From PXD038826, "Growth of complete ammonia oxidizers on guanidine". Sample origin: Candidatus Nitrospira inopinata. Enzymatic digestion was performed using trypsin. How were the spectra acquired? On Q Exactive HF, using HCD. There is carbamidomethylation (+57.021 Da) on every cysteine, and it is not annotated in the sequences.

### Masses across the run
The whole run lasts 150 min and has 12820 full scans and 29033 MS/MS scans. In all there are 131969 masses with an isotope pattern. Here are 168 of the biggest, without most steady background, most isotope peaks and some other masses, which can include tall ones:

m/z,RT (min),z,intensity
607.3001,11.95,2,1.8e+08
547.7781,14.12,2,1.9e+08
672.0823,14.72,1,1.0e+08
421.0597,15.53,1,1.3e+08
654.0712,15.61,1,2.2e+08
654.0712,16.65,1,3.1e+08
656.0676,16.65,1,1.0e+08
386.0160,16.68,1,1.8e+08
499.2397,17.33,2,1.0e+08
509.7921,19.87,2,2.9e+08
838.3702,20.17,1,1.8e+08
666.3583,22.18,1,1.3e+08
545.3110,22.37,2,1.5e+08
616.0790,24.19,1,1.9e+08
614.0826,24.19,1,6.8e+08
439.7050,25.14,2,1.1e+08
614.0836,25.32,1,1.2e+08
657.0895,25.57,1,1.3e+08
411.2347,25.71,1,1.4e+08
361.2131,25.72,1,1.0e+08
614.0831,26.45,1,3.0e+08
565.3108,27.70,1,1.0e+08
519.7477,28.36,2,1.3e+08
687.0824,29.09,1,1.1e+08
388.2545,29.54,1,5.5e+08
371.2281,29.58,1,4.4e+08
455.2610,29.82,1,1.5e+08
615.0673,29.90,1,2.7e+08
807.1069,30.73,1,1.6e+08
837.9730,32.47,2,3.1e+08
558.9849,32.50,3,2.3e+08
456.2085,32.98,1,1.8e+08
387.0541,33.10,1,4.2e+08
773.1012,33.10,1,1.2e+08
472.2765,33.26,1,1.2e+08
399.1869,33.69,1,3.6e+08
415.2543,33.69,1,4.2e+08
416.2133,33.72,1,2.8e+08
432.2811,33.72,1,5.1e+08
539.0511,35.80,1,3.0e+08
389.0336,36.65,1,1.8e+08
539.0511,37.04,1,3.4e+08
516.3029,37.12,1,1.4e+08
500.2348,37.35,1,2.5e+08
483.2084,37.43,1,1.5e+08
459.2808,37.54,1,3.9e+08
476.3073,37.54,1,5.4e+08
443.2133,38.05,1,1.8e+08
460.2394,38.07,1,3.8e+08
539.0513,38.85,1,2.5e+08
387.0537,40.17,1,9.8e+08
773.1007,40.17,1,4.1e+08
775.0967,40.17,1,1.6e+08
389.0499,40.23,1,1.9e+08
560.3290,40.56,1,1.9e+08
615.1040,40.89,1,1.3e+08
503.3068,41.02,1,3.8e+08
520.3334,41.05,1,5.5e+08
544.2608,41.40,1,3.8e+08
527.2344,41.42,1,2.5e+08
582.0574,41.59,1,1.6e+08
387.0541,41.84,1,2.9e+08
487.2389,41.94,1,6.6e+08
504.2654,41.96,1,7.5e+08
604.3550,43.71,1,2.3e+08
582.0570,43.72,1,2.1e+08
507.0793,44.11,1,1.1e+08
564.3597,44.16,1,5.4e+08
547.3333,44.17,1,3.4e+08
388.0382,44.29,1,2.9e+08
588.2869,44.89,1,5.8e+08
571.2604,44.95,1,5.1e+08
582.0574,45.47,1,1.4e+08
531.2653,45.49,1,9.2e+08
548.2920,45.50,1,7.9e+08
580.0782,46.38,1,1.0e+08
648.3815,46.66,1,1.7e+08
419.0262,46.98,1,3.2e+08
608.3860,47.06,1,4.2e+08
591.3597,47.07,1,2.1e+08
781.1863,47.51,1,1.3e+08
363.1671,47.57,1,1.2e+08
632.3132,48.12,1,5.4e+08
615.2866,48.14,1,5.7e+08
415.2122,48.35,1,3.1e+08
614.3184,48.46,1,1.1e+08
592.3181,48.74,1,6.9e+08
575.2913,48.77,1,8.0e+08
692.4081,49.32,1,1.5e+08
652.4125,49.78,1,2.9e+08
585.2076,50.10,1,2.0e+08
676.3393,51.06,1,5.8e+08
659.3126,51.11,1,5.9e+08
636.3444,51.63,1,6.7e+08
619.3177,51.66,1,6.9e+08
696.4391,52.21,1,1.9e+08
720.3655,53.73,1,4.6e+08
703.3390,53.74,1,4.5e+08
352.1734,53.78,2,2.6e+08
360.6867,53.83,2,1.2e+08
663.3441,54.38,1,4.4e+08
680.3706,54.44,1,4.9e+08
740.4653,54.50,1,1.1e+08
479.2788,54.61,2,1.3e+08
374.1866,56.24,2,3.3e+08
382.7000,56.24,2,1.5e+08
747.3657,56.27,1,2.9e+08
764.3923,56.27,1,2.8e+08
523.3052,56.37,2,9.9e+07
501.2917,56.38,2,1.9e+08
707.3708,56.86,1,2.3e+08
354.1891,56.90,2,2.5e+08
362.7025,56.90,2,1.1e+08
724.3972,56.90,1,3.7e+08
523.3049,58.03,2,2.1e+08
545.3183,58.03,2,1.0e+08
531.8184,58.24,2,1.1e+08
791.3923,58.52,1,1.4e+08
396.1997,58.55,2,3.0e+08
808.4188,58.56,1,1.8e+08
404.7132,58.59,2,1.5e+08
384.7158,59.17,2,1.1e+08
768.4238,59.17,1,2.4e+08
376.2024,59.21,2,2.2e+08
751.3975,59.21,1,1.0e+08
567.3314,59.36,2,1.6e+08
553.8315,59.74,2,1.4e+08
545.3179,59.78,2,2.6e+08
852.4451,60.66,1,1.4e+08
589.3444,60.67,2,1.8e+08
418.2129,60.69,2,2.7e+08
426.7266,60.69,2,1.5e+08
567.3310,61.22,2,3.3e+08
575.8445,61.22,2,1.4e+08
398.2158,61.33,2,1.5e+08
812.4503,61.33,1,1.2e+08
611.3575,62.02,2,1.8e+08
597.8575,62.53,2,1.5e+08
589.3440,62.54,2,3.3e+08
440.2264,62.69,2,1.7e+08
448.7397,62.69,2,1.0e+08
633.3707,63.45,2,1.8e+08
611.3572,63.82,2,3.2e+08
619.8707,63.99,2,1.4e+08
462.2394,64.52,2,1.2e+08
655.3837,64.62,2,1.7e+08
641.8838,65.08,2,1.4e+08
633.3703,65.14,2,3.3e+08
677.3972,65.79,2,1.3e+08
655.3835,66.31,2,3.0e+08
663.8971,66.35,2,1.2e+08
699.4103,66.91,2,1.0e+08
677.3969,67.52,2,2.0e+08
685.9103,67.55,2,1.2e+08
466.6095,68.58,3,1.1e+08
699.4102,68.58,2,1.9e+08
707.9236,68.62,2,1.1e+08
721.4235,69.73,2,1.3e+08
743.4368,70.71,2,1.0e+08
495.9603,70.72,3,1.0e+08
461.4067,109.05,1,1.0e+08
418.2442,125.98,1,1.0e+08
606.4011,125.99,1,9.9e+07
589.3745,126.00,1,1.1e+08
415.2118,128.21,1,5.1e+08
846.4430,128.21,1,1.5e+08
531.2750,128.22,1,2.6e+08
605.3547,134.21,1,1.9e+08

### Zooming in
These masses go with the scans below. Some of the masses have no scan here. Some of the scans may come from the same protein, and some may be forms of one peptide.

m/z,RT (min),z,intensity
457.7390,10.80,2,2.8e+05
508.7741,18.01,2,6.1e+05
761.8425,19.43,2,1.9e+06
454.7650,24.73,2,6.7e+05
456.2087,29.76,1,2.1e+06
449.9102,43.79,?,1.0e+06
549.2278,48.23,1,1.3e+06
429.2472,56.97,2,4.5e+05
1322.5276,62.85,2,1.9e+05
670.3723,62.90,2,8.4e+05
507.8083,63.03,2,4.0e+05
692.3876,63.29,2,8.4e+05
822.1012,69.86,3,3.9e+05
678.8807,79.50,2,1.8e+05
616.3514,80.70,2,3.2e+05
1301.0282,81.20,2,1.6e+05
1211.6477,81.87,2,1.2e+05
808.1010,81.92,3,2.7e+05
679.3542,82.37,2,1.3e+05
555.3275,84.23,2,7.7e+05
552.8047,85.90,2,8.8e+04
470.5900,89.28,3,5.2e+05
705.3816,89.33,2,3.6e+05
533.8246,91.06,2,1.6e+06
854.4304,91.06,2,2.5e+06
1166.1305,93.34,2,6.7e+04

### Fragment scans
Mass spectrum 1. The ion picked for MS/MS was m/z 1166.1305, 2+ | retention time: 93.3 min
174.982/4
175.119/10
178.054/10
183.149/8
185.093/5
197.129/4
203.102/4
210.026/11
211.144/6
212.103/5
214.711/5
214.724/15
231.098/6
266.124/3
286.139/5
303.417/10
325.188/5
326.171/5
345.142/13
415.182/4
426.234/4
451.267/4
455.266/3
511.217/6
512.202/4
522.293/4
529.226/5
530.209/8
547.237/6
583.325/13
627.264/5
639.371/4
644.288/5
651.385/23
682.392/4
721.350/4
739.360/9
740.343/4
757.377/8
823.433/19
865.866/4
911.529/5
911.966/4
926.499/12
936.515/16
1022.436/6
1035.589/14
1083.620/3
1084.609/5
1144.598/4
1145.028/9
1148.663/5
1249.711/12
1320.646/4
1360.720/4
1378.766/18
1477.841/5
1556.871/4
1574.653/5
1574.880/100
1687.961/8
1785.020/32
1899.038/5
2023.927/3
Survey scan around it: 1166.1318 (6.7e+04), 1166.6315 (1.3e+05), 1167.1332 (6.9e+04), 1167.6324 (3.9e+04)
Ions assigned: 1574.880 y14 | 1785.020 y16 | 651.385 y5 | 823.433 y7 | 1378.766 y12 | 936.515 y8 | 1035.589 y9 | 345.142 internal TEN | 1249.711 y11 | 175.119 y1 | 739.360 b7-H2O | 1687.961 y15 | 183.149 internal PL-CO | 757.377 b7 | 530.209 b5-NH3 | 231.098 internal TE | 547.237 b5 | 211.144 internal PL | 185.093 b2-H2O | 1899.038 y17 | 627.264 b6-NH3 | 212.103 internal NP | 325.188 internal NPL | 326.171 internal PVE | 1477.841 y13 | 529.226 b5-H2O | 644.288 b6 | 286.139 b3-H2O | 1148.663 y10 | 639.371 internal PVETIV | 740.343 b7-NH3 | 415.182 b4-H2O | 1556.871 y14-H2O | 203.102 b2 | 451.267 y3 | 197.129 internal PV
Best candidate: TTTENPLPVETIVLGDSIYLR - 99%
Source protein: Uncharacterized protein (NITINOP_2103, A0A0S4KRJ6, Candidatus Nitrospira)

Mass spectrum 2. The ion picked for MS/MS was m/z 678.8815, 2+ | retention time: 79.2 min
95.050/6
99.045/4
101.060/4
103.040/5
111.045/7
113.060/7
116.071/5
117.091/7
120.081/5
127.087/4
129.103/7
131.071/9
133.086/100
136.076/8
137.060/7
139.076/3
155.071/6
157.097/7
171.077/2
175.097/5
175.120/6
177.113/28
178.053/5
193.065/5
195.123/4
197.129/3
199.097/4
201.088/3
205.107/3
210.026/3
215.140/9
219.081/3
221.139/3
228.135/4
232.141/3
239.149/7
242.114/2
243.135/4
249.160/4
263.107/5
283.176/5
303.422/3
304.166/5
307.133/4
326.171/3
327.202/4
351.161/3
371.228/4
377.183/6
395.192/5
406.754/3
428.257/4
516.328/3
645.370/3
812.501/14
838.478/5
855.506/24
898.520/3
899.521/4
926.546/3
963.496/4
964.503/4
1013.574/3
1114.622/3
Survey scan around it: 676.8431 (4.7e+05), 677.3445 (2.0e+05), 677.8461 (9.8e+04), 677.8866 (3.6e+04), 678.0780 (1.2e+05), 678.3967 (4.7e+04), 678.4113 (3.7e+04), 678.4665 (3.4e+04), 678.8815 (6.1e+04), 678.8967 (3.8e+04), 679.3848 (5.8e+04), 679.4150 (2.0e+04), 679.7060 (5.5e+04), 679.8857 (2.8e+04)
Ions assigned: 855.506 y7 | 215.140 a2 | 175.120 y1 | 838.478 y7-NH3 | 243.135 b2 | 428.257 y7^2 | 926.546 y8 | 645.370 y5 | 1013.574 y9 | 1114.622 y10 | 326.171 b3-H2O | 516.328 y4 | 232.141 y2
Best candidate: ELTSAPLEIK[Carbamyl]GR - 85%
Source protein: Uncharacterized protein (NITINOP_0722, A0A0S4KMK9, Candidatus Nitrospira)

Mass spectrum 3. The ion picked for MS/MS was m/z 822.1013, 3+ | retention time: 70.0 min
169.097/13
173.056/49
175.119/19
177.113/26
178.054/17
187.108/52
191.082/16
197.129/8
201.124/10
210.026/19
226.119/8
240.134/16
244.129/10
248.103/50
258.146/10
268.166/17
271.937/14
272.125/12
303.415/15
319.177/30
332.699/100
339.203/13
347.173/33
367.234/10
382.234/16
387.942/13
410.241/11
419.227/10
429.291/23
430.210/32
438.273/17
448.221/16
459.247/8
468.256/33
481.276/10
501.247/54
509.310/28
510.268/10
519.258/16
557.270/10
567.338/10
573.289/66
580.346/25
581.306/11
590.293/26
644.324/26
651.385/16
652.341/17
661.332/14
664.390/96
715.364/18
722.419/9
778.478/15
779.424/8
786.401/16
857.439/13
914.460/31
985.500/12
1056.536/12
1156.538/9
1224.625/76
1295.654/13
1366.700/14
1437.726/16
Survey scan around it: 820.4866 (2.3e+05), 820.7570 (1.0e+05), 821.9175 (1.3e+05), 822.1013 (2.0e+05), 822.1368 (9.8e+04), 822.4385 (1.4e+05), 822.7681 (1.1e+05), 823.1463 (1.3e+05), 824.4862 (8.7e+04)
Ions assigned: 1224.625 y14 | 573.289 y5 | 501.247 b5-H2O | 248.103 b2 | 347.173 b3 | 430.210 b4-H2O | 914.460 y10 | 319.177 a3 | 509.310 internal PVAVAA | 590.293 b6 | 644.324 y6 | 715.364 y7 | 438.273 internal PVAVA | 268.166 internal APV | 191.082 b1 | 786.401 y8 | 240.134 internal AAP | 1437.726 y17 | 448.221 b4 | 519.258 b5 | 1366.700 y16 | 661.332 b7 | 339.203 internal AAPV | 1295.654 y15 | 169.097 internal AP | 985.500 y11 | 1056.536 y12 | 367.234 internal PVAV | 244.129 internal TAA | 258.146 y2-H2O | 201.124 internal VT | 197.129 internal PV | 226.119 internal TAA-H2O
Best candidate: [Carbamyl]-FGVTAAAPVAVAAAPAAAGAAAAPAEEK - 90%
Source protein: Multifunctional fusion protein (rplJL, A0A0S4KU30, Candidatus Nitrospira)

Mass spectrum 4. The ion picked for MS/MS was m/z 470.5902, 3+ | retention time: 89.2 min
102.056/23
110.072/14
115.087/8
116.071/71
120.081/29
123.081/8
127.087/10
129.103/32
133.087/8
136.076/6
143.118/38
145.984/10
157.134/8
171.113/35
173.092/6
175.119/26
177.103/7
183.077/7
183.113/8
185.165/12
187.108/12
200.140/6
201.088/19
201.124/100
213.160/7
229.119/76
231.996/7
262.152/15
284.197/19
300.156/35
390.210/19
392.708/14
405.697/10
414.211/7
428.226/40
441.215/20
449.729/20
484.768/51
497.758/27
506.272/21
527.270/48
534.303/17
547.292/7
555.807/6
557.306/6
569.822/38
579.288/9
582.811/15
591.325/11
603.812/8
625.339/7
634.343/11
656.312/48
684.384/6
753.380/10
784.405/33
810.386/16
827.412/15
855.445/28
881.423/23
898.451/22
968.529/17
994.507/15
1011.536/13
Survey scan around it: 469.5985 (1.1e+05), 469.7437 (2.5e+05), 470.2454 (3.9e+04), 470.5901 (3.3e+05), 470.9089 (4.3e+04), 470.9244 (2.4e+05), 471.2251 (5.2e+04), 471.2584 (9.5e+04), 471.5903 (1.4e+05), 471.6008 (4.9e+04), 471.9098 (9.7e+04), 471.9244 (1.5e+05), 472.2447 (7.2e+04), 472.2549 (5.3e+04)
Ions assigned: 201.124 a2 | 229.119 b2 | 656.312 y5 | 527.270 y4 | 143.118 internal AV-CO | 300.156 b3 | 171.113 internal AV | 497.758 y8-NH3^2 | 175.119 y1 | 881.423 y7-NH3 | 102.056 Imm-E | 898.451 y7 | 506.272 y8^2 | 441.215 y7-NH3^2 | 449.729 y7^2 | 390.210 y3 | 201.088 internal EA | 284.197 internal AVL | 810.386 y6-NH3 | 262.152 y2 | 582.811 y10-NH3^2 | 827.412 y6 | 994.507 y8-NH3 | 110.072 Imm-H | 1011.536 y8 | 185.165 internal VL-CO | 591.325 y10^2 | 405.697 y6-NH3^2 | 547.292 y9-NH3^2 | 213.160 internal VL | 414.211 y6^2 | 183.077 internal EA-H2O | 173.092 internal EA-CO | 555.807 y9^2
Best candidate: VEAVLAK[Carbamyl]EHQSR - 90%
Source protein: Uncharacterized protein (NITINOP_0722, A0A0S4KMK9, Candidatus Nitrospira)

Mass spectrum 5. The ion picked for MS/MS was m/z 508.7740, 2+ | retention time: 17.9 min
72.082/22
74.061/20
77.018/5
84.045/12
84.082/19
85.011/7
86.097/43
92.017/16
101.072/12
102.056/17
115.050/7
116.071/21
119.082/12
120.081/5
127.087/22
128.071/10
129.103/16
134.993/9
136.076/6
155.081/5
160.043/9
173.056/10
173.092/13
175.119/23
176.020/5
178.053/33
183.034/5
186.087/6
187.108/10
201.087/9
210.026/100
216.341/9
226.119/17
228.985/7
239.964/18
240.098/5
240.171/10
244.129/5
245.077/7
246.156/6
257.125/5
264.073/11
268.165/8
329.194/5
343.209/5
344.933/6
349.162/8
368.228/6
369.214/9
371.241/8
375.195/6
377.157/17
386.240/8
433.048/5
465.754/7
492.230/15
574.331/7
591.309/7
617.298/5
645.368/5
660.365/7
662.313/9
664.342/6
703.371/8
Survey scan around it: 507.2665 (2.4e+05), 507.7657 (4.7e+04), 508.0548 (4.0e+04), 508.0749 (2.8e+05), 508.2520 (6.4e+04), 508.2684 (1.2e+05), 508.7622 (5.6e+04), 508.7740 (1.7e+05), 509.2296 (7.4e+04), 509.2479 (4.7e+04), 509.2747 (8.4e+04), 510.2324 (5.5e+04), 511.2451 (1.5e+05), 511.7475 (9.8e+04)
Ions assigned: 86.097 Imm-L/I | 175.119 y1 | 72.082 Imm-V | 102.056 a1 | 173.092 a2 | 84.045 Imm-E-H2O | 201.087 b2 | 703.371 y5 | 574.331 y4 | 329.194 y2-NH3
Best candidate: EAIEEVK[Carbamyl]R - 65%
Source protein: Chaperone protein ClpB (clpB, A0A0S4KRL9, Candidatus Nitrospira), if the peptide is right

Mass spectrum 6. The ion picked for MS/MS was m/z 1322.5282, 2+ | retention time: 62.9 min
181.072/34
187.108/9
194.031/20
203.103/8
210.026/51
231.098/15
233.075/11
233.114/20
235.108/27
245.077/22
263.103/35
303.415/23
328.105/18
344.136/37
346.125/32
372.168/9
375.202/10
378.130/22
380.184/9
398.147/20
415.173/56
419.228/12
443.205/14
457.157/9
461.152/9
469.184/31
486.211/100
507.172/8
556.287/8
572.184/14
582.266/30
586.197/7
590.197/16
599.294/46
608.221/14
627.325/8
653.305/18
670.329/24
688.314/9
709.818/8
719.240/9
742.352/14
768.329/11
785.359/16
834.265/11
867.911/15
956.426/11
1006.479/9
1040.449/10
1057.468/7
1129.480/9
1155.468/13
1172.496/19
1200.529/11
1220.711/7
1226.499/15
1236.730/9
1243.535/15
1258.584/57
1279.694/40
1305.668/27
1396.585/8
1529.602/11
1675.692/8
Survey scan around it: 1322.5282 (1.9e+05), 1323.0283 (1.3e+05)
Ions assigned: 486.211 b4 | 415.173 b3 | 599.294 b5 | 344.136 b2 | 181.072 b1 | 346.125 internal TDE | 670.329 b6 | 378.130 internal DFD | 233.114 y2 | 1172.496 b11 | 785.359 b7 | 1226.499 b12-NH3 | 1243.535 b12 | 1155.468 b11-NH3 | 419.228 internal YAAL | 956.426 b9 | 1040.449 b10-NH3 | 461.152 internal TDED | 380.184 y3 | 507.172 internal EDFD | 1675.692 b16 | 1057.468 b10
Best candidate: [Carbamyl]-HYAALADGNTDASTDEDETEDFDV - 90%
Source protein: Uncharacterized protein (NITINOP_1626, A0A0S4KTF1, Candidatus Nitrospira)

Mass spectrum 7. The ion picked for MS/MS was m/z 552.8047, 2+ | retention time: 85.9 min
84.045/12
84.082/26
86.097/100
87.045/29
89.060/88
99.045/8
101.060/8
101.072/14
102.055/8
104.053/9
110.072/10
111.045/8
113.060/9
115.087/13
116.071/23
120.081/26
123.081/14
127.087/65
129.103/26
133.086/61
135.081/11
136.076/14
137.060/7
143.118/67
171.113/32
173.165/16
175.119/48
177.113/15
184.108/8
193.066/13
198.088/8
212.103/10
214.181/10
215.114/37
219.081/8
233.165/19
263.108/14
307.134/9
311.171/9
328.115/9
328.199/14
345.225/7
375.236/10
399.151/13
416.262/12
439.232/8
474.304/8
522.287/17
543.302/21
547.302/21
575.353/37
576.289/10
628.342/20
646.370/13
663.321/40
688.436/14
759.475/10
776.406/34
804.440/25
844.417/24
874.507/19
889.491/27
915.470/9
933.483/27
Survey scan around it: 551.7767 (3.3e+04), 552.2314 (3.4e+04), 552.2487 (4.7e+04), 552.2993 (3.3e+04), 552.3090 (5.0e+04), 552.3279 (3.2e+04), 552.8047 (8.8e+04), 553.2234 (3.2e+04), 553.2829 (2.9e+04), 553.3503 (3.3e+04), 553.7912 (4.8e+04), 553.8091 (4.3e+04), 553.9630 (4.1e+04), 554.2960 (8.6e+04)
Ions assigned: 86.097 Imm-L/I | 143.118 a2 | 175.119 y1 | 171.113 b2 | 933.483 y9 | 804.440 y8 | 547.302 y5 | 328.199 y3-NH3 | 646.370 y6 | 416.262 y4 | 84.045 Imm-E-H2O | 104.053 Imm-M | 915.470 y9-H2O | 102.055 Imm-E | 345.225 y3
Best candidate: AVEGTVMAGLR as its M+1 isotope - 90%
Source protein: Multifunctional fusion protein (rplJL, A0A0S4KU30, Candidatus Nitrospira)

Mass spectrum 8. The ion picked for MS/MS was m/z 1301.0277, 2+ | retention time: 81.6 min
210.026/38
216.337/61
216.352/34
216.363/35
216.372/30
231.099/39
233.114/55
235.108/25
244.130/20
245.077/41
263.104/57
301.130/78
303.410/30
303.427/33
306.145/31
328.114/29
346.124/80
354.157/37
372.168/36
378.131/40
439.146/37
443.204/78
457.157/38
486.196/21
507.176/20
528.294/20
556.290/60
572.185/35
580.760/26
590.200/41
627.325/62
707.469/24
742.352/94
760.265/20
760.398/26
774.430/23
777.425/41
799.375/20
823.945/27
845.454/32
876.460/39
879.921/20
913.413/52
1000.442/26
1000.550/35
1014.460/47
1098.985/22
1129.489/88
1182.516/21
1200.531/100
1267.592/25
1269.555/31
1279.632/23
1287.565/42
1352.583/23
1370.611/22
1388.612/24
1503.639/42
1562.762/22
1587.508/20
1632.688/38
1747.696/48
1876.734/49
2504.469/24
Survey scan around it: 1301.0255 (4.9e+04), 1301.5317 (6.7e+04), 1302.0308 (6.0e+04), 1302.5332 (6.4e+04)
Against scan 6, this peptide measures about 43.00 Da lighter. Shared peaks include that scan's y2. Moved by the same mass: that scan's b2 to 301.130, b3 to 372.168, b4 to 443.204, b5 to 556.290, b6 to 627.325.
Ions assigned: 1200.531 b12 | 742.352 b7 | 1129.489 b11 | 346.124 internal TDE | 443.204 b4 | 301.130 b2 | 627.325 b6 | 556.290 b5 | 263.104 internal DF | 233.114 y2 | 913.413 b9 | 1876.734 b18 | 1747.696 b17 | 1014.460 b10 | 1503.639 b15 | 1287.565 b13 | 245.077 internal DE | 378.131 internal DFD | 231.099 internal ET | 1632.688 b16 | 354.157 b3-H2O | 372.168 b3 | 306.145 internal YAA | 1269.555 b13-H2O | 328.114 internal TDE-H2O | 235.108 internal YA | 1388.612 b14 | 1370.611 b14-H2O | 1182.516 b12-H2O | 507.176 internal EDFD | 799.375 b8 | 528.294 a5
Best candidate: HYAALADGNTDASTDEDETEDFDV - 99%
Source protein: Uncharacterized protein (NITINOP_1626, A0A0S4KTF1, Candidatus Nitrospira)

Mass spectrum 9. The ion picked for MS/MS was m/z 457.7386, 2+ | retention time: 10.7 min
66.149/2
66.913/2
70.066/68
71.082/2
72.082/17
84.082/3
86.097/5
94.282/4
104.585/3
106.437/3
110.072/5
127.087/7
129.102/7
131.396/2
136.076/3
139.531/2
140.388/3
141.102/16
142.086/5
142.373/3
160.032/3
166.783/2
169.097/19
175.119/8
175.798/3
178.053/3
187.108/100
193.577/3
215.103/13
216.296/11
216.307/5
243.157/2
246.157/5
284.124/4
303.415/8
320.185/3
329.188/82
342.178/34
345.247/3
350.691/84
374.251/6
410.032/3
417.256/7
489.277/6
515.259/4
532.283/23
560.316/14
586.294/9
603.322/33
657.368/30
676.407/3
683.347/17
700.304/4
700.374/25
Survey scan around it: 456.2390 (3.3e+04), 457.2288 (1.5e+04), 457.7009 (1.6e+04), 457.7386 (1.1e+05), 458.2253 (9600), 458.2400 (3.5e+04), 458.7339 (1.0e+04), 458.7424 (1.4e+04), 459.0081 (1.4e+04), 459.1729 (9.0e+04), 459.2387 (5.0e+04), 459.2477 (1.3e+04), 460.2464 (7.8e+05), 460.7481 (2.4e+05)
Ions assigned: 187.108 a2 | 350.691 y6^2 | 70.066 Imm-P | 342.178 y6-NH3^2 | 603.322 y5 | 700.374 y6 | 532.283 y4 | 169.097 internal PA | 72.082 Imm-V | 683.347 y6-NH3 | 141.102 internal PA-CO | 215.103 b2 | 586.294 y5-NH3 | 175.119 y1 | 417.256 y3 | 246.157 y2 | 515.259 y4-NH3 | 284.124 internal PAD
Best candidate: DVPADK[Carbamyl]AR - 90%
Source protein: Uncharacterized protein (NITINOP_0722, A0A0S4KMK9, Candidatus Nitrospira)

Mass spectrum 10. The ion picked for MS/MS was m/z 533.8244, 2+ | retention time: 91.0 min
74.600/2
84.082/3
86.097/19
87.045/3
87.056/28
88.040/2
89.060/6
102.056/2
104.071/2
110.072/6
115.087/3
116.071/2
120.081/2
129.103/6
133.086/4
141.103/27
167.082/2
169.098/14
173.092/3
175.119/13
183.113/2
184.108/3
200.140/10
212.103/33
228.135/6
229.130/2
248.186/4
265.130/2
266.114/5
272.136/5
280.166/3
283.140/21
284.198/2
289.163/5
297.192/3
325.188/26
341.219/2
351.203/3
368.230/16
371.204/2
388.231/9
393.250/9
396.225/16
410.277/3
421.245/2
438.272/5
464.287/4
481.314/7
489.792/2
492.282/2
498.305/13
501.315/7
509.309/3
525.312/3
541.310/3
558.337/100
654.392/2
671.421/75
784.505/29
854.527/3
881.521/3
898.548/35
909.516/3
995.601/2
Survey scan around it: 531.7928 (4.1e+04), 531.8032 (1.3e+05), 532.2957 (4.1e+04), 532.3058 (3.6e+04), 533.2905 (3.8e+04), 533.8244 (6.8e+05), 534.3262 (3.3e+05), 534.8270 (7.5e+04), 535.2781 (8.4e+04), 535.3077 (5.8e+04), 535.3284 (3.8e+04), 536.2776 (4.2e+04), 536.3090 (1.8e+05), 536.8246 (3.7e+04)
Ions assigned: 558.337 y5 | 671.421 y6 | 898.548 y8 | 212.103 internal PN | 784.505 y7 | 87.056 Imm-N | 141.103 a2 | 325.188 internal PNL | 283.140 b3 | 86.097 Imm-L/I | 368.230 a4 | 396.225 b4 | 169.098 b2 | 175.119 y1 | 498.305 y9^2 | 200.140 internal NL-CO | 388.231 y3 | 501.315 y4 | 481.314 a5 | 228.135 internal NL | 272.136 y2-NH3 | 438.272 internal PNLL | 289.163 y2 | 266.114 b3-NH3 | 881.521 y8-NH3 | 541.310 y5-NH3 | 184.108 internal PN-CO | 509.309 b5 | 525.312 prec-NH3^2 | 489.792 y9-NH3^2 | 654.392 y6-NH3 | 371.204 y3-NH3 | 265.130 b3-H2O | 995.601 y9 | 284.198 internal LLG | 341.219 internal NLL | 492.282 b5-NH3
Best candidate: APNLLGLVNR - 99%
Source protein: Cytochrome c domain-containing protein (NITINOP_3337, A0A0S4KW09, Candidatus Nitrospira)

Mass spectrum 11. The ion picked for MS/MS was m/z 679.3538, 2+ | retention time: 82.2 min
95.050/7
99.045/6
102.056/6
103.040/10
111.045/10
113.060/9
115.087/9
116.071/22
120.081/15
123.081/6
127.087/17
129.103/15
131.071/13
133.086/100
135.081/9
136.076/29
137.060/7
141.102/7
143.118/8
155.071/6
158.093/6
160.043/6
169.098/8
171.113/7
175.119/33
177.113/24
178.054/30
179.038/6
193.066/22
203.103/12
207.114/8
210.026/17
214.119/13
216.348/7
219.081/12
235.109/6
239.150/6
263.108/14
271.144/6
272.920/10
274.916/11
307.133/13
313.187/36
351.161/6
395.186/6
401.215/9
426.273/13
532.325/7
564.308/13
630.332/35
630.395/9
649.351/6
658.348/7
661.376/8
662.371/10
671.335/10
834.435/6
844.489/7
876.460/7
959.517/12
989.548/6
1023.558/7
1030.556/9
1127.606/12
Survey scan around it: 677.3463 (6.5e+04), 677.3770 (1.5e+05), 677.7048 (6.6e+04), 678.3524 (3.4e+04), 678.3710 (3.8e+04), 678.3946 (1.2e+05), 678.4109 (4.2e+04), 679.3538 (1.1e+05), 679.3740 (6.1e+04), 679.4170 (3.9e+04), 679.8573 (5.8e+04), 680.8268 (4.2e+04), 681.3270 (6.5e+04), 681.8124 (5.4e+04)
Ions assigned: 175.119 y1 | 564.308 y10^2 | 203.103 a2 | 959.517 y8 | 1127.606 y10 | 630.395 y5 | 1030.556 y9 | 844.489 y7 | 102.056 Imm-E | 158.093 y1-NH3
Best candidate: TEPADDVLTQIR - 90%
Source protein: Alginate export domain-containing protein (NITINOP_3183, A0A0S4L082, Candidatus Nitrospira)

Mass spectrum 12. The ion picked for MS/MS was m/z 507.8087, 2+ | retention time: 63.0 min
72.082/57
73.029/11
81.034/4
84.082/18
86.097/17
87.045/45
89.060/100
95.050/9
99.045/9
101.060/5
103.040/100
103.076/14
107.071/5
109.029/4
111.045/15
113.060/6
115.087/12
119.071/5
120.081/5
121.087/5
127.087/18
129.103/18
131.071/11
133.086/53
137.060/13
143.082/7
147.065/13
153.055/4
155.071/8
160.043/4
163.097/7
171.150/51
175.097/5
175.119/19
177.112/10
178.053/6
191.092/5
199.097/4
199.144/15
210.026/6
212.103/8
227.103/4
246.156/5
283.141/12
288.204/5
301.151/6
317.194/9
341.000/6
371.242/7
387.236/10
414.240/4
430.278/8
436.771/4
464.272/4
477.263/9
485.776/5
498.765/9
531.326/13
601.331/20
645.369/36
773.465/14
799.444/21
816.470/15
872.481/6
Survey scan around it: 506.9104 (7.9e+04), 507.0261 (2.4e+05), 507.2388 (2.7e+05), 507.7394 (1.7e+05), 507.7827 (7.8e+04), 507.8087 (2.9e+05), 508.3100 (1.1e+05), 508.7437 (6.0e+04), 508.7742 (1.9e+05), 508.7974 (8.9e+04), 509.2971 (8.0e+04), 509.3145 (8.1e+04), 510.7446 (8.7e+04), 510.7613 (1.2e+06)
Ions assigned: 72.082 Imm-V | 171.150 a2 | 645.369 y6 | 799.444 y7-NH3 | 175.119 y1 | 86.097 Imm-L/I | 199.144 b2 | 816.470 y7 | 531.326 y5 | 317.194 y3 | 430.278 y4 | 246.156 y2
Best candidate: VVK[Carbamyl]NTLAAR - 80% or [Carbamyl]-VVKNTLAAR - 5%
Source protein: Multifunctional fusion protein (rplJL, A0A0S4KU30, Candidatus Nitrospira)

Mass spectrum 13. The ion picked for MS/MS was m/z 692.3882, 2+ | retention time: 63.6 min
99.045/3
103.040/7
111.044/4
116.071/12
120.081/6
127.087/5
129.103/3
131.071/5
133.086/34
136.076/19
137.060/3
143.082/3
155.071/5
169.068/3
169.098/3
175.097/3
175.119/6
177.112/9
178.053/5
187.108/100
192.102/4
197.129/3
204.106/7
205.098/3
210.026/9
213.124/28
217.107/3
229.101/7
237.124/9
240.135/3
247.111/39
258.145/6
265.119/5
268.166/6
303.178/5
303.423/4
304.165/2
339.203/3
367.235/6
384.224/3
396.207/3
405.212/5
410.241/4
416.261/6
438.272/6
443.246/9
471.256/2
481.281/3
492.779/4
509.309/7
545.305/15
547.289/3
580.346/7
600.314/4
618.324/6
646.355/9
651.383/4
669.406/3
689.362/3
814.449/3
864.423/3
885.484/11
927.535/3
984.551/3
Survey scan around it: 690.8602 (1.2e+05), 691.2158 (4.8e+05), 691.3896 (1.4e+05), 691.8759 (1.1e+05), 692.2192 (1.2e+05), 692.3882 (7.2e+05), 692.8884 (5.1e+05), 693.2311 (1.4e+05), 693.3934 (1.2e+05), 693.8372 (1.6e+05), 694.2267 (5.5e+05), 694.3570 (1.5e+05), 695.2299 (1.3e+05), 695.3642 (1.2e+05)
Ions assigned: 187.108 y2 | 885.484 b10 | 509.309 internal PVAVAA | 438.272 internal PVAVA | 120.081 Imm-F | 258.145 y3 | 618.324 b7 | 367.235 internal PVAV | 268.166 internal APV | 405.212 b4 | 600.314 b7-H2O | 814.449 b9 | 984.551 b11 | 547.289 b6 | 240.135 y3-H2O | 339.203 internal AAPV | 205.098 b2 | 169.098 y2-H2O | 304.165 b3
Best candidate: FGVTAAAPVAVAAAPA - 99%
Source protein: Multifunctional fusion protein (rplJL, A0A0S4KU30, Candidatus Nitrospira)

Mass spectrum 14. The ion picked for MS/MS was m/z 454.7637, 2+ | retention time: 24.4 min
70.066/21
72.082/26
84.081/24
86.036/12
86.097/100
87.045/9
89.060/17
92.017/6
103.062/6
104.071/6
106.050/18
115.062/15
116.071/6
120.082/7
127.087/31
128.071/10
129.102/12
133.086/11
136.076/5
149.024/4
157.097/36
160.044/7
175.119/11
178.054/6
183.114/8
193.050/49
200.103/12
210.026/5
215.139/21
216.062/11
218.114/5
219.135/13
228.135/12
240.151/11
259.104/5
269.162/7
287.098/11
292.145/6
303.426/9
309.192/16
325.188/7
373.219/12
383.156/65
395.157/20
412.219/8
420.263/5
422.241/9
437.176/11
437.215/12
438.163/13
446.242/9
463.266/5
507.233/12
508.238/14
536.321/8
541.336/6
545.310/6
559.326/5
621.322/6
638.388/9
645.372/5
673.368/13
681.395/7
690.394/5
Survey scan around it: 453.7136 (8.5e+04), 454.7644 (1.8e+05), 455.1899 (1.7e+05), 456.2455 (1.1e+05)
Ions assigned: 86.097 Imm-L/I | 157.097 b2 | 72.082 Imm-V | 70.066 Imm-P | 106.050 y1 | 673.368 b7-NH3 | 219.135 y2 | 129.102 a2 | 228.135 b3 | 422.241 b5 | 325.188 b4 | 681.395 y6 | 690.394 b7 | 463.266 internal PPPK[Carbamyl]
Best candidate: VGAPPPK[Carbamyl]IS - 90%
Source protein: Cytochrome c domain-containing protein (NITINOP_3337, A0A0S4KW09, Candidatus Nitrospira)

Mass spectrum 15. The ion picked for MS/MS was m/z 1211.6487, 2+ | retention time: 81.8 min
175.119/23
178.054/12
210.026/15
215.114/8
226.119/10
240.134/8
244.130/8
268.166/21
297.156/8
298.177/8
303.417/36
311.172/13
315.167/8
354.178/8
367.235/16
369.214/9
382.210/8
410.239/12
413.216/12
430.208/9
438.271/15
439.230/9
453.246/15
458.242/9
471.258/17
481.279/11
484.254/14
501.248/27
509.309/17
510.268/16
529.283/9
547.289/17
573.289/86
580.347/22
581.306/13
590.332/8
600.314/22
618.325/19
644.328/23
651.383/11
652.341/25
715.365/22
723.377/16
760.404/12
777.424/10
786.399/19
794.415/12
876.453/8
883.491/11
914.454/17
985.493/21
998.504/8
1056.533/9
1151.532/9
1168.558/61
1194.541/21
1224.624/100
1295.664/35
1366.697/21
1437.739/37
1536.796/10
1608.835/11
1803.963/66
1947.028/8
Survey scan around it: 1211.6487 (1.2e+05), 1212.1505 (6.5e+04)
Ions assigned: 1224.624 y14 | 573.289 y5 | 1803.963 y21 | 1437.739 y17 | 1295.664 y15 | 644.328 y6 | 600.314 b7-H2O | 268.166 internal APV | 985.493 y11 | 1366.697 y16 | 618.325 b7 | 786.399 y8 | 509.309 internal PVAVAA | 547.289 b6 | 914.454 y10 | 367.235 internal PVAV | 438.271 internal PVAVA | 311.172 internal AAAP | 226.119 internal TAA-H2O | 1536.796 y18 | 439.230 internal PAAAGA | 529.283 b6-H2O | 458.242 b5-H2O | 1056.533 y12 | 590.332 a7 | 240.134 internal AAP | 244.130 internal TAA | 315.167 internal TAAA
Best candidate: FGVTAAAPVAVAAAPAAAGAAAAPAEEK as its M+1 isotope - 99%
Source protein: Multifunctional fusion protein (rplJL, A0A0S4KU30, Candidatus Nitrospira)

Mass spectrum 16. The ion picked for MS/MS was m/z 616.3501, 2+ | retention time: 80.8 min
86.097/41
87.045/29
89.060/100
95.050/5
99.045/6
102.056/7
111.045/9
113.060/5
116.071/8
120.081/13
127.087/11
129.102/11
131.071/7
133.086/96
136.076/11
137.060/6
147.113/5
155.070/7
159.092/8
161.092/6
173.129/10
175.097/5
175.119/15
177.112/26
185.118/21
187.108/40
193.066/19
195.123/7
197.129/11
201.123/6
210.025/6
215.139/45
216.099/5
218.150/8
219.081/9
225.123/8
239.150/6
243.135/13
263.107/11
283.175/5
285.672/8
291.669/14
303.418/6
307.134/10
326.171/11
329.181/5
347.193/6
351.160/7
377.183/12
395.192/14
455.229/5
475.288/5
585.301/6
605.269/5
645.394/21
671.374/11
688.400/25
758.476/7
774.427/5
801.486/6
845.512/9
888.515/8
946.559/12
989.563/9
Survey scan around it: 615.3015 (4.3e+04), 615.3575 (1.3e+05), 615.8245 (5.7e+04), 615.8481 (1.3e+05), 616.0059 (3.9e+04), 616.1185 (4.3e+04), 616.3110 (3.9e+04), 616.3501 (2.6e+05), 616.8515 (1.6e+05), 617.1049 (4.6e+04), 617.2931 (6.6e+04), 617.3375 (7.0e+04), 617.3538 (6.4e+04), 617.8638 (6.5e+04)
Ions assigned: 215.139 a2 | 86.097 Imm-L/I | 688.400 y6 | 243.135 b2 | 129.102 y1-H2O | 326.171 b3-H2O | 671.374 y6-NH3 | 989.563 y9 | 888.515 y8 | 225.123 b2-H2O | 218.150 y2 | 102.056 a1 | 801.486 y7 | 347.193 y3 | 201.123 y2-NH3 | 329.181 y3-H2O | 147.113 y1
Best candidate: ELTSLGLK[Carbamyl]EAK - 80%
Source protein: Multifunctional fusion protein (rplJL, A0A0S4KU30, Candidatus Nitrospira), if the peptide is right

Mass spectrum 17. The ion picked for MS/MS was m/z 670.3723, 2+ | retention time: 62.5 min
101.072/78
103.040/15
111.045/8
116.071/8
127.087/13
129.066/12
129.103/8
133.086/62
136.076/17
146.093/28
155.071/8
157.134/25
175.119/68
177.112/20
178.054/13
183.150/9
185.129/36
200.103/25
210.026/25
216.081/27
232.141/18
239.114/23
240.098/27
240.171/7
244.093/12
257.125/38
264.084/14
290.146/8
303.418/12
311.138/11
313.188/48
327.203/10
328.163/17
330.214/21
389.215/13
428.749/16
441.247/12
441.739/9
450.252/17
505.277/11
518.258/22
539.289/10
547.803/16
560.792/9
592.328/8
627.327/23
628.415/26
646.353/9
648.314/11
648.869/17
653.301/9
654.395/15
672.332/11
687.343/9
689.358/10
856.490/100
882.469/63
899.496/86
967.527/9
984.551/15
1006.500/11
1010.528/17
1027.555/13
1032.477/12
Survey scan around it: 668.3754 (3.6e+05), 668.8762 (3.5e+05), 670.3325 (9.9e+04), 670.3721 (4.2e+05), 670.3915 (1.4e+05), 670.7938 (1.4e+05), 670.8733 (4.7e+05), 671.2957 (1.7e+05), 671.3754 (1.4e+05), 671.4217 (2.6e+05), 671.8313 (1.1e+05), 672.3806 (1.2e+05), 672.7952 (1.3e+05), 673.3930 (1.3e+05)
Ions assigned: 899.496 y7 | 101.072 Imm-Q | 175.119 y1 | 882.469 y7-NH3 | 313.188 b3 | 185.129 b2 | 157.134 a2 | 518.258 y4 | 1010.528 y8-NH3 | 450.252 y7^2 | 328.163 internal AQQ | 1027.555 y8 | 389.215 y3 | 441.247 b4 | 672.332 y5-NH3 | 505.277 y8-H2O^2 | 689.358 y5 | 441.739 y7-NH3^2 | 290.146 y2
Best candidate: IAQQPIK[Carbamyl]EVDR - 90%
Source protein: Putative Peptidoglycan-associated lipoprotein (NITINOP_2314, A0A0S4KXL5, Candidatus Nitrospira)

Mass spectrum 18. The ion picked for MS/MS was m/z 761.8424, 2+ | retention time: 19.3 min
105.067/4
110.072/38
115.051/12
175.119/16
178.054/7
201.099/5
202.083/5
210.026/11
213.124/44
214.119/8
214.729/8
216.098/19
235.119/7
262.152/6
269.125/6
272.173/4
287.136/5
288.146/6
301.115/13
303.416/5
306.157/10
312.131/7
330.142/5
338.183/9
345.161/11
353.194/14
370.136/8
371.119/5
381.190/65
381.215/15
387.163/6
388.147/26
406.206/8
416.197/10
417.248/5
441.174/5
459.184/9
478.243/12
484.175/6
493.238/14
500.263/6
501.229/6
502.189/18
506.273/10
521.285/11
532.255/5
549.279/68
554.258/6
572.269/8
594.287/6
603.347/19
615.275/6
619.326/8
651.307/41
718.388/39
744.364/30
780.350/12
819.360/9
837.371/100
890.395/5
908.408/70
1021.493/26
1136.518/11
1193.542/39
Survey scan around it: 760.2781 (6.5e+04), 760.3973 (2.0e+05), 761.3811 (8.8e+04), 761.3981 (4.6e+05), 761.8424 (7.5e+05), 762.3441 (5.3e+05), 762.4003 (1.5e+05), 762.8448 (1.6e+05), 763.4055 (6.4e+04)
Ions assigned: 837.371 y9 | 908.408 y10 | 651.307 y7 | 1193.542 y13 | 388.147 internal SQGD | 1021.493 y11 | 216.098 internal SQ | 502.189 b5 | 175.119 y1 | 493.238 y5 | 301.115 internal QGD | 115.051 b1 | 780.350 y8 | 1136.518 y12 | 819.360 y9-H2O | 406.206 y4 | 370.136 b4-NH3 | 312.131 b3-H2O | 262.152 y2 | 615.275 b6 | 594.287 y6 | 484.175 b5-H2O | 387.163 b4 | 330.142 b3 | 890.395 y10-H2O | 202.083 b2
Best candidate: [Carbamyl]-ASQGDLAGEGTSGSSR - 80%
Source protein: Putative Peptidoglycan-associated lipoprotein (NITINOP_2314, A0A0S4KXL5, Candidatus Nitrospira), if the peptide is right

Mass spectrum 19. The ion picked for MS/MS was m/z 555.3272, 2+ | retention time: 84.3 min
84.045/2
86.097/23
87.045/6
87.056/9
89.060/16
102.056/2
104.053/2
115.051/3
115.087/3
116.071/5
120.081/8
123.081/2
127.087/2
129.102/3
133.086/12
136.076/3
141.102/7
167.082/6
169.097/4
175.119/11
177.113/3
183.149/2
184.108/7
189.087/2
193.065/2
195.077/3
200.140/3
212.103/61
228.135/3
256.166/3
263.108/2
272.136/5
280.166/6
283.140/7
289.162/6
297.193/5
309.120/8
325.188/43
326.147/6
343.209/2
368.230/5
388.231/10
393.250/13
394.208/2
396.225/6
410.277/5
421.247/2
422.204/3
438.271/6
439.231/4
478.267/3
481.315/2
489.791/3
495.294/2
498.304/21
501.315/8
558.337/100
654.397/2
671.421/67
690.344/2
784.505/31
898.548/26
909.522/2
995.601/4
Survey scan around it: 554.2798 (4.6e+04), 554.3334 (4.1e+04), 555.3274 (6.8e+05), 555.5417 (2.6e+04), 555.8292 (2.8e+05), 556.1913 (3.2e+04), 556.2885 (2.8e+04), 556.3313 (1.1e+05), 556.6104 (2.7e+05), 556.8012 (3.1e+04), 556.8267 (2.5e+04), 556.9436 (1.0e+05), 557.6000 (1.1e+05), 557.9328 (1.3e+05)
Against scan 10, this peptide measures about 43.01 Da heavier. The peaks in common include that scan's y3, y4, y5, y6, y7, y8, y9 and y9^2. Moved by the same mass: scan 10's b2 to 212.103, b3 to 326.147, b4 to 439.231.
Ions assigned: 558.337 y5 | 671.421 y6 | 212.103 b2 | 325.188 internal PNL | 784.505 y7 | 898.548 y8 | 86.097 Imm-L/I | 498.304 y9^2 | 175.119 y1 | 388.231 y3 | 87.056 a1 | 501.315 y4 | 309.120 b3-NH3 | 184.108 a2 | 326.147 b3 | 438.271 internal PNLL | 289.162 y2 | 272.136 y2-NH3 | 439.231 b4 | 995.601 y9 | 200.140 internal NL-CO | 228.135 internal NL | 489.791 y9-NH3^2 | 422.204 b4-NH3 | 115.051 b1 | 495.294 internal PNLLG | 654.397 y6-NH3
Best candidate: [Carbamyl]-APNLLGLVNR - 70%
Source protein: Cytochrome c domain-containing protein (NITINOP_3337, A0A0S4KW09, Candidatus Nitrospira), if the peptide is right

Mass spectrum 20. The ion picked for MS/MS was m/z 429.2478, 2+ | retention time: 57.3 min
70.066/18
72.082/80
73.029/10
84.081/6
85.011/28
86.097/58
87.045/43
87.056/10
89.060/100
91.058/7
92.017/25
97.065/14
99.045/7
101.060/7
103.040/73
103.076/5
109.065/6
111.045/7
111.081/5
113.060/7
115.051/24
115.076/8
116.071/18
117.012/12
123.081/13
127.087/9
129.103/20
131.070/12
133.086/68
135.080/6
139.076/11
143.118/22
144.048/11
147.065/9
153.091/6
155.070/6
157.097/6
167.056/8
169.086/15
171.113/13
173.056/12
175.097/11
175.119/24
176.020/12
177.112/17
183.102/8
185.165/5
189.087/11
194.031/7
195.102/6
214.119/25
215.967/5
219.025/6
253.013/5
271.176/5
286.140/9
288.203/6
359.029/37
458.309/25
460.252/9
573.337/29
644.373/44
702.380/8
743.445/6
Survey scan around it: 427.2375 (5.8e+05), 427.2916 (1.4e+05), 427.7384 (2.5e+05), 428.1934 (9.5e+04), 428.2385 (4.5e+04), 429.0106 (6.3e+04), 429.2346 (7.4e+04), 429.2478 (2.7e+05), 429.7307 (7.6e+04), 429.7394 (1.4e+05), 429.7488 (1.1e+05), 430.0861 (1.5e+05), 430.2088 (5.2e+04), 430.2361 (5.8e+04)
Ions assigned: 72.082 Imm-V | 86.097 Imm-L/I | 644.373 y6 | 573.337 y5 | 458.309 y4 | 214.119 b2 | 175.119 y1 | 115.051 b1 | 87.056 a1 | 286.140 internal VAD | 743.445 y7 | 288.203 y2 | 271.176 y2-NH3
Best candidate: [Carbamyl]-AVADAVLR - 85%
Source protein: Chaperone protein ClpB (clpB, A0A0S4KRL9, Candidatus Nitrospira)

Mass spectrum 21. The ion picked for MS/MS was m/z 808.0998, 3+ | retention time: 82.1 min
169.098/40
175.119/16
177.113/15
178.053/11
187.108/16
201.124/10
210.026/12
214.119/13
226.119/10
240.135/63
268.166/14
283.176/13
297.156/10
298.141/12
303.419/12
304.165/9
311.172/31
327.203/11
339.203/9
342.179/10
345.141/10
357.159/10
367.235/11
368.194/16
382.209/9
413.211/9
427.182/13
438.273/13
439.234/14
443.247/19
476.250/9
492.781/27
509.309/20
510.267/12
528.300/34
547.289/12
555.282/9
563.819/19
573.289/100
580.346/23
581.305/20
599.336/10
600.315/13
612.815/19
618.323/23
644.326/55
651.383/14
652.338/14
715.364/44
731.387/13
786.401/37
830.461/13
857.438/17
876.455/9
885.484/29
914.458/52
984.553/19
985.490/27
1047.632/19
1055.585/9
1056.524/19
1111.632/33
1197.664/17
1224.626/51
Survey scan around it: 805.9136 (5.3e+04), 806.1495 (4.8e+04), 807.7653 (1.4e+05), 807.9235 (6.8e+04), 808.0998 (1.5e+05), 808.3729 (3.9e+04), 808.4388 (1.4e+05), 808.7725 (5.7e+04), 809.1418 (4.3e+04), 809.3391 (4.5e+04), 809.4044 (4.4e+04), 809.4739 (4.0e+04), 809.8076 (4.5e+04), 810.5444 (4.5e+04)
Ions assigned: 573.289 y5 | 240.135 internal AAP | 644.326 y6 | 914.458 y10 | 1224.626 y14 | 169.098 internal AP | 786.401 y8 | 311.172 internal AAAP | 885.484 b10 | 985.490 y11 | 618.323 b7 | 509.309 internal PVAVAA | 1056.524 y12 | 612.815 y14^2 | 984.553 b11 | 1197.664 b14 | 857.438 y9 | 368.194 internal PAAAG | 268.166 internal APV | 600.315 b7-H2O | 438.273 internal PVAVA | 214.119 internal AAA | 427.182 internal PAEE | 298.141 internal PAE | 547.289 b6 | 367.235 internal PVAV | 201.124 internal VT | 476.250 b5 | 555.282 y5-H2O | 339.203 internal AAPV | 1055.585 b12 | 304.165 b3
Best candidate: FGVTAAAPVAVAAAPAAAGAAAAPAEEK as its M+1 isotope - 99%
Source protein: Multifunctional fusion protein (rplJL, A0A0S4KU30, Candidatus Nitrospira)

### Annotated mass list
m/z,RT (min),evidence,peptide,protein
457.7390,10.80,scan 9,DVPADK[Carbamyl]AR,Uncharacterized protein (A0A0S4KMK9)
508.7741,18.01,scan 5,EAIEEVK[Carbamyl]R (uncertain),"clpB, if the peptide is right"
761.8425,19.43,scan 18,[Carbamyl]-ASQGDLAGEGTSGSSR (uncertain),"Putative Peptidoglycan-associated lipoprotein (A0A0S4KXL5), if the peptide is right"
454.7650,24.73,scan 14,VGAPPPK[Carbamyl]IS,Cytochrome c domain-containing protein (A0A0S4KW09)
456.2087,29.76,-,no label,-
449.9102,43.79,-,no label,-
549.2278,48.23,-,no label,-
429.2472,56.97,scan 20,[Carbamyl]-AVADAVLR,clpB
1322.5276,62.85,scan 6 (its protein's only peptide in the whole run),[Carbamyl]-HYAALADGNTDASTDEDETEDFDV,Uncharacterized protein (A0A0S4KTF1) (rests on one peptide)
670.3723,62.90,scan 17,IAQQPIK[Carbamyl]EVDR,Putative Peptidoglycan-associated lipoprotein (A0A0S4KXL5)
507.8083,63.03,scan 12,VVK[Carbamyl]NTLAAR (site uncertain),rplJL
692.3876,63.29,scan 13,FGVTAAAPVAVAAAPA,rplJL
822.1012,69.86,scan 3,[Carbamyl]-FGVTAAAPVAVAAAPAAAGAAAAPAEEK,rplJL
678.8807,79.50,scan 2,ELTSAPLEIK[Carbamyl]GR,Uncharacterized protein (A0A0S4KMK9)
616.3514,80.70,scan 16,ELTSLGLK[Carbamyl]EAK (uncertain),"rplJL, if the peptide is right"
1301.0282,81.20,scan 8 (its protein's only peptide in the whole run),HYAALADGNTDASTDEDETEDFDV,Uncharacterized protein (A0A0S4KTF1) (rests on one peptide)
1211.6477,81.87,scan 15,FGVTAAAPVAVAAAPAAAGAAAAPAEEK as its M+1 isotope,rplJL
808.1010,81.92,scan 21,FGVTAAAPVAVAAAPAAAGAAAAPAEEK as its M+1 isotope,rplJL
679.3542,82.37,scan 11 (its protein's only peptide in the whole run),TEPADDVLTQIR,Alginate export domain-containing protein (A0A0S4L082) (rests on one peptide)
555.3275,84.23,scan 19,[Carbamyl]-APNLLGLVNR (uncertain),"Cytochrome c domain-containing protein (A0A0S4KW09), if the peptide is right"
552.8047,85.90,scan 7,AVEGTVMAGLR as its M+1 isotope,rplJL
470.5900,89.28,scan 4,VEAVLAK[Carbamyl]EHQSR,Uncharacterized protein (A0A0S4KMK9)
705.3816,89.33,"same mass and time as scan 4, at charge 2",VEAVLAK[Carbamyl]EHQSR,Uncharacterized protein (A0A0S4KMK9)
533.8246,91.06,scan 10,APNLLGLVNR,Cytochrome c domain-containing protein (A0A0S4KW09)
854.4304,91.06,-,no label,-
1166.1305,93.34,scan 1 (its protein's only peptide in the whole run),TTTENPLPVETIVLGDSIYLR,Uncharacterized protein (A0A0S4KRJ6) (rests on one peptide)

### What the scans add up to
- Scans 2, 4 and 9: 3 peptides of Uncharacterized protein (NITINOP_0722, A0A0S4KMK9, Candidatus Nitrospira). These scans cover residues 62-73, 108-115 and 181-192 of its 197 residues.
- Scans 3, 7, 12, 13, 15 and 21: 4 peptides of Multifunctional fusion protein (rplJL, A0A0S4KU30, Candidatus Nitrospira). These scans cover residues 52-71 and 214-241 of its 311 residues. Scan 16 may belong here too.
- Scans 10 and 14: 2 peptides of Cytochrome c domain-containing protein (NITINOP_3337, A0A0S4KW09, Candidatus Nitrospira). These scans cover residues 181-190 and 428-436 of its 436 residues. Scan 19 may belong here too.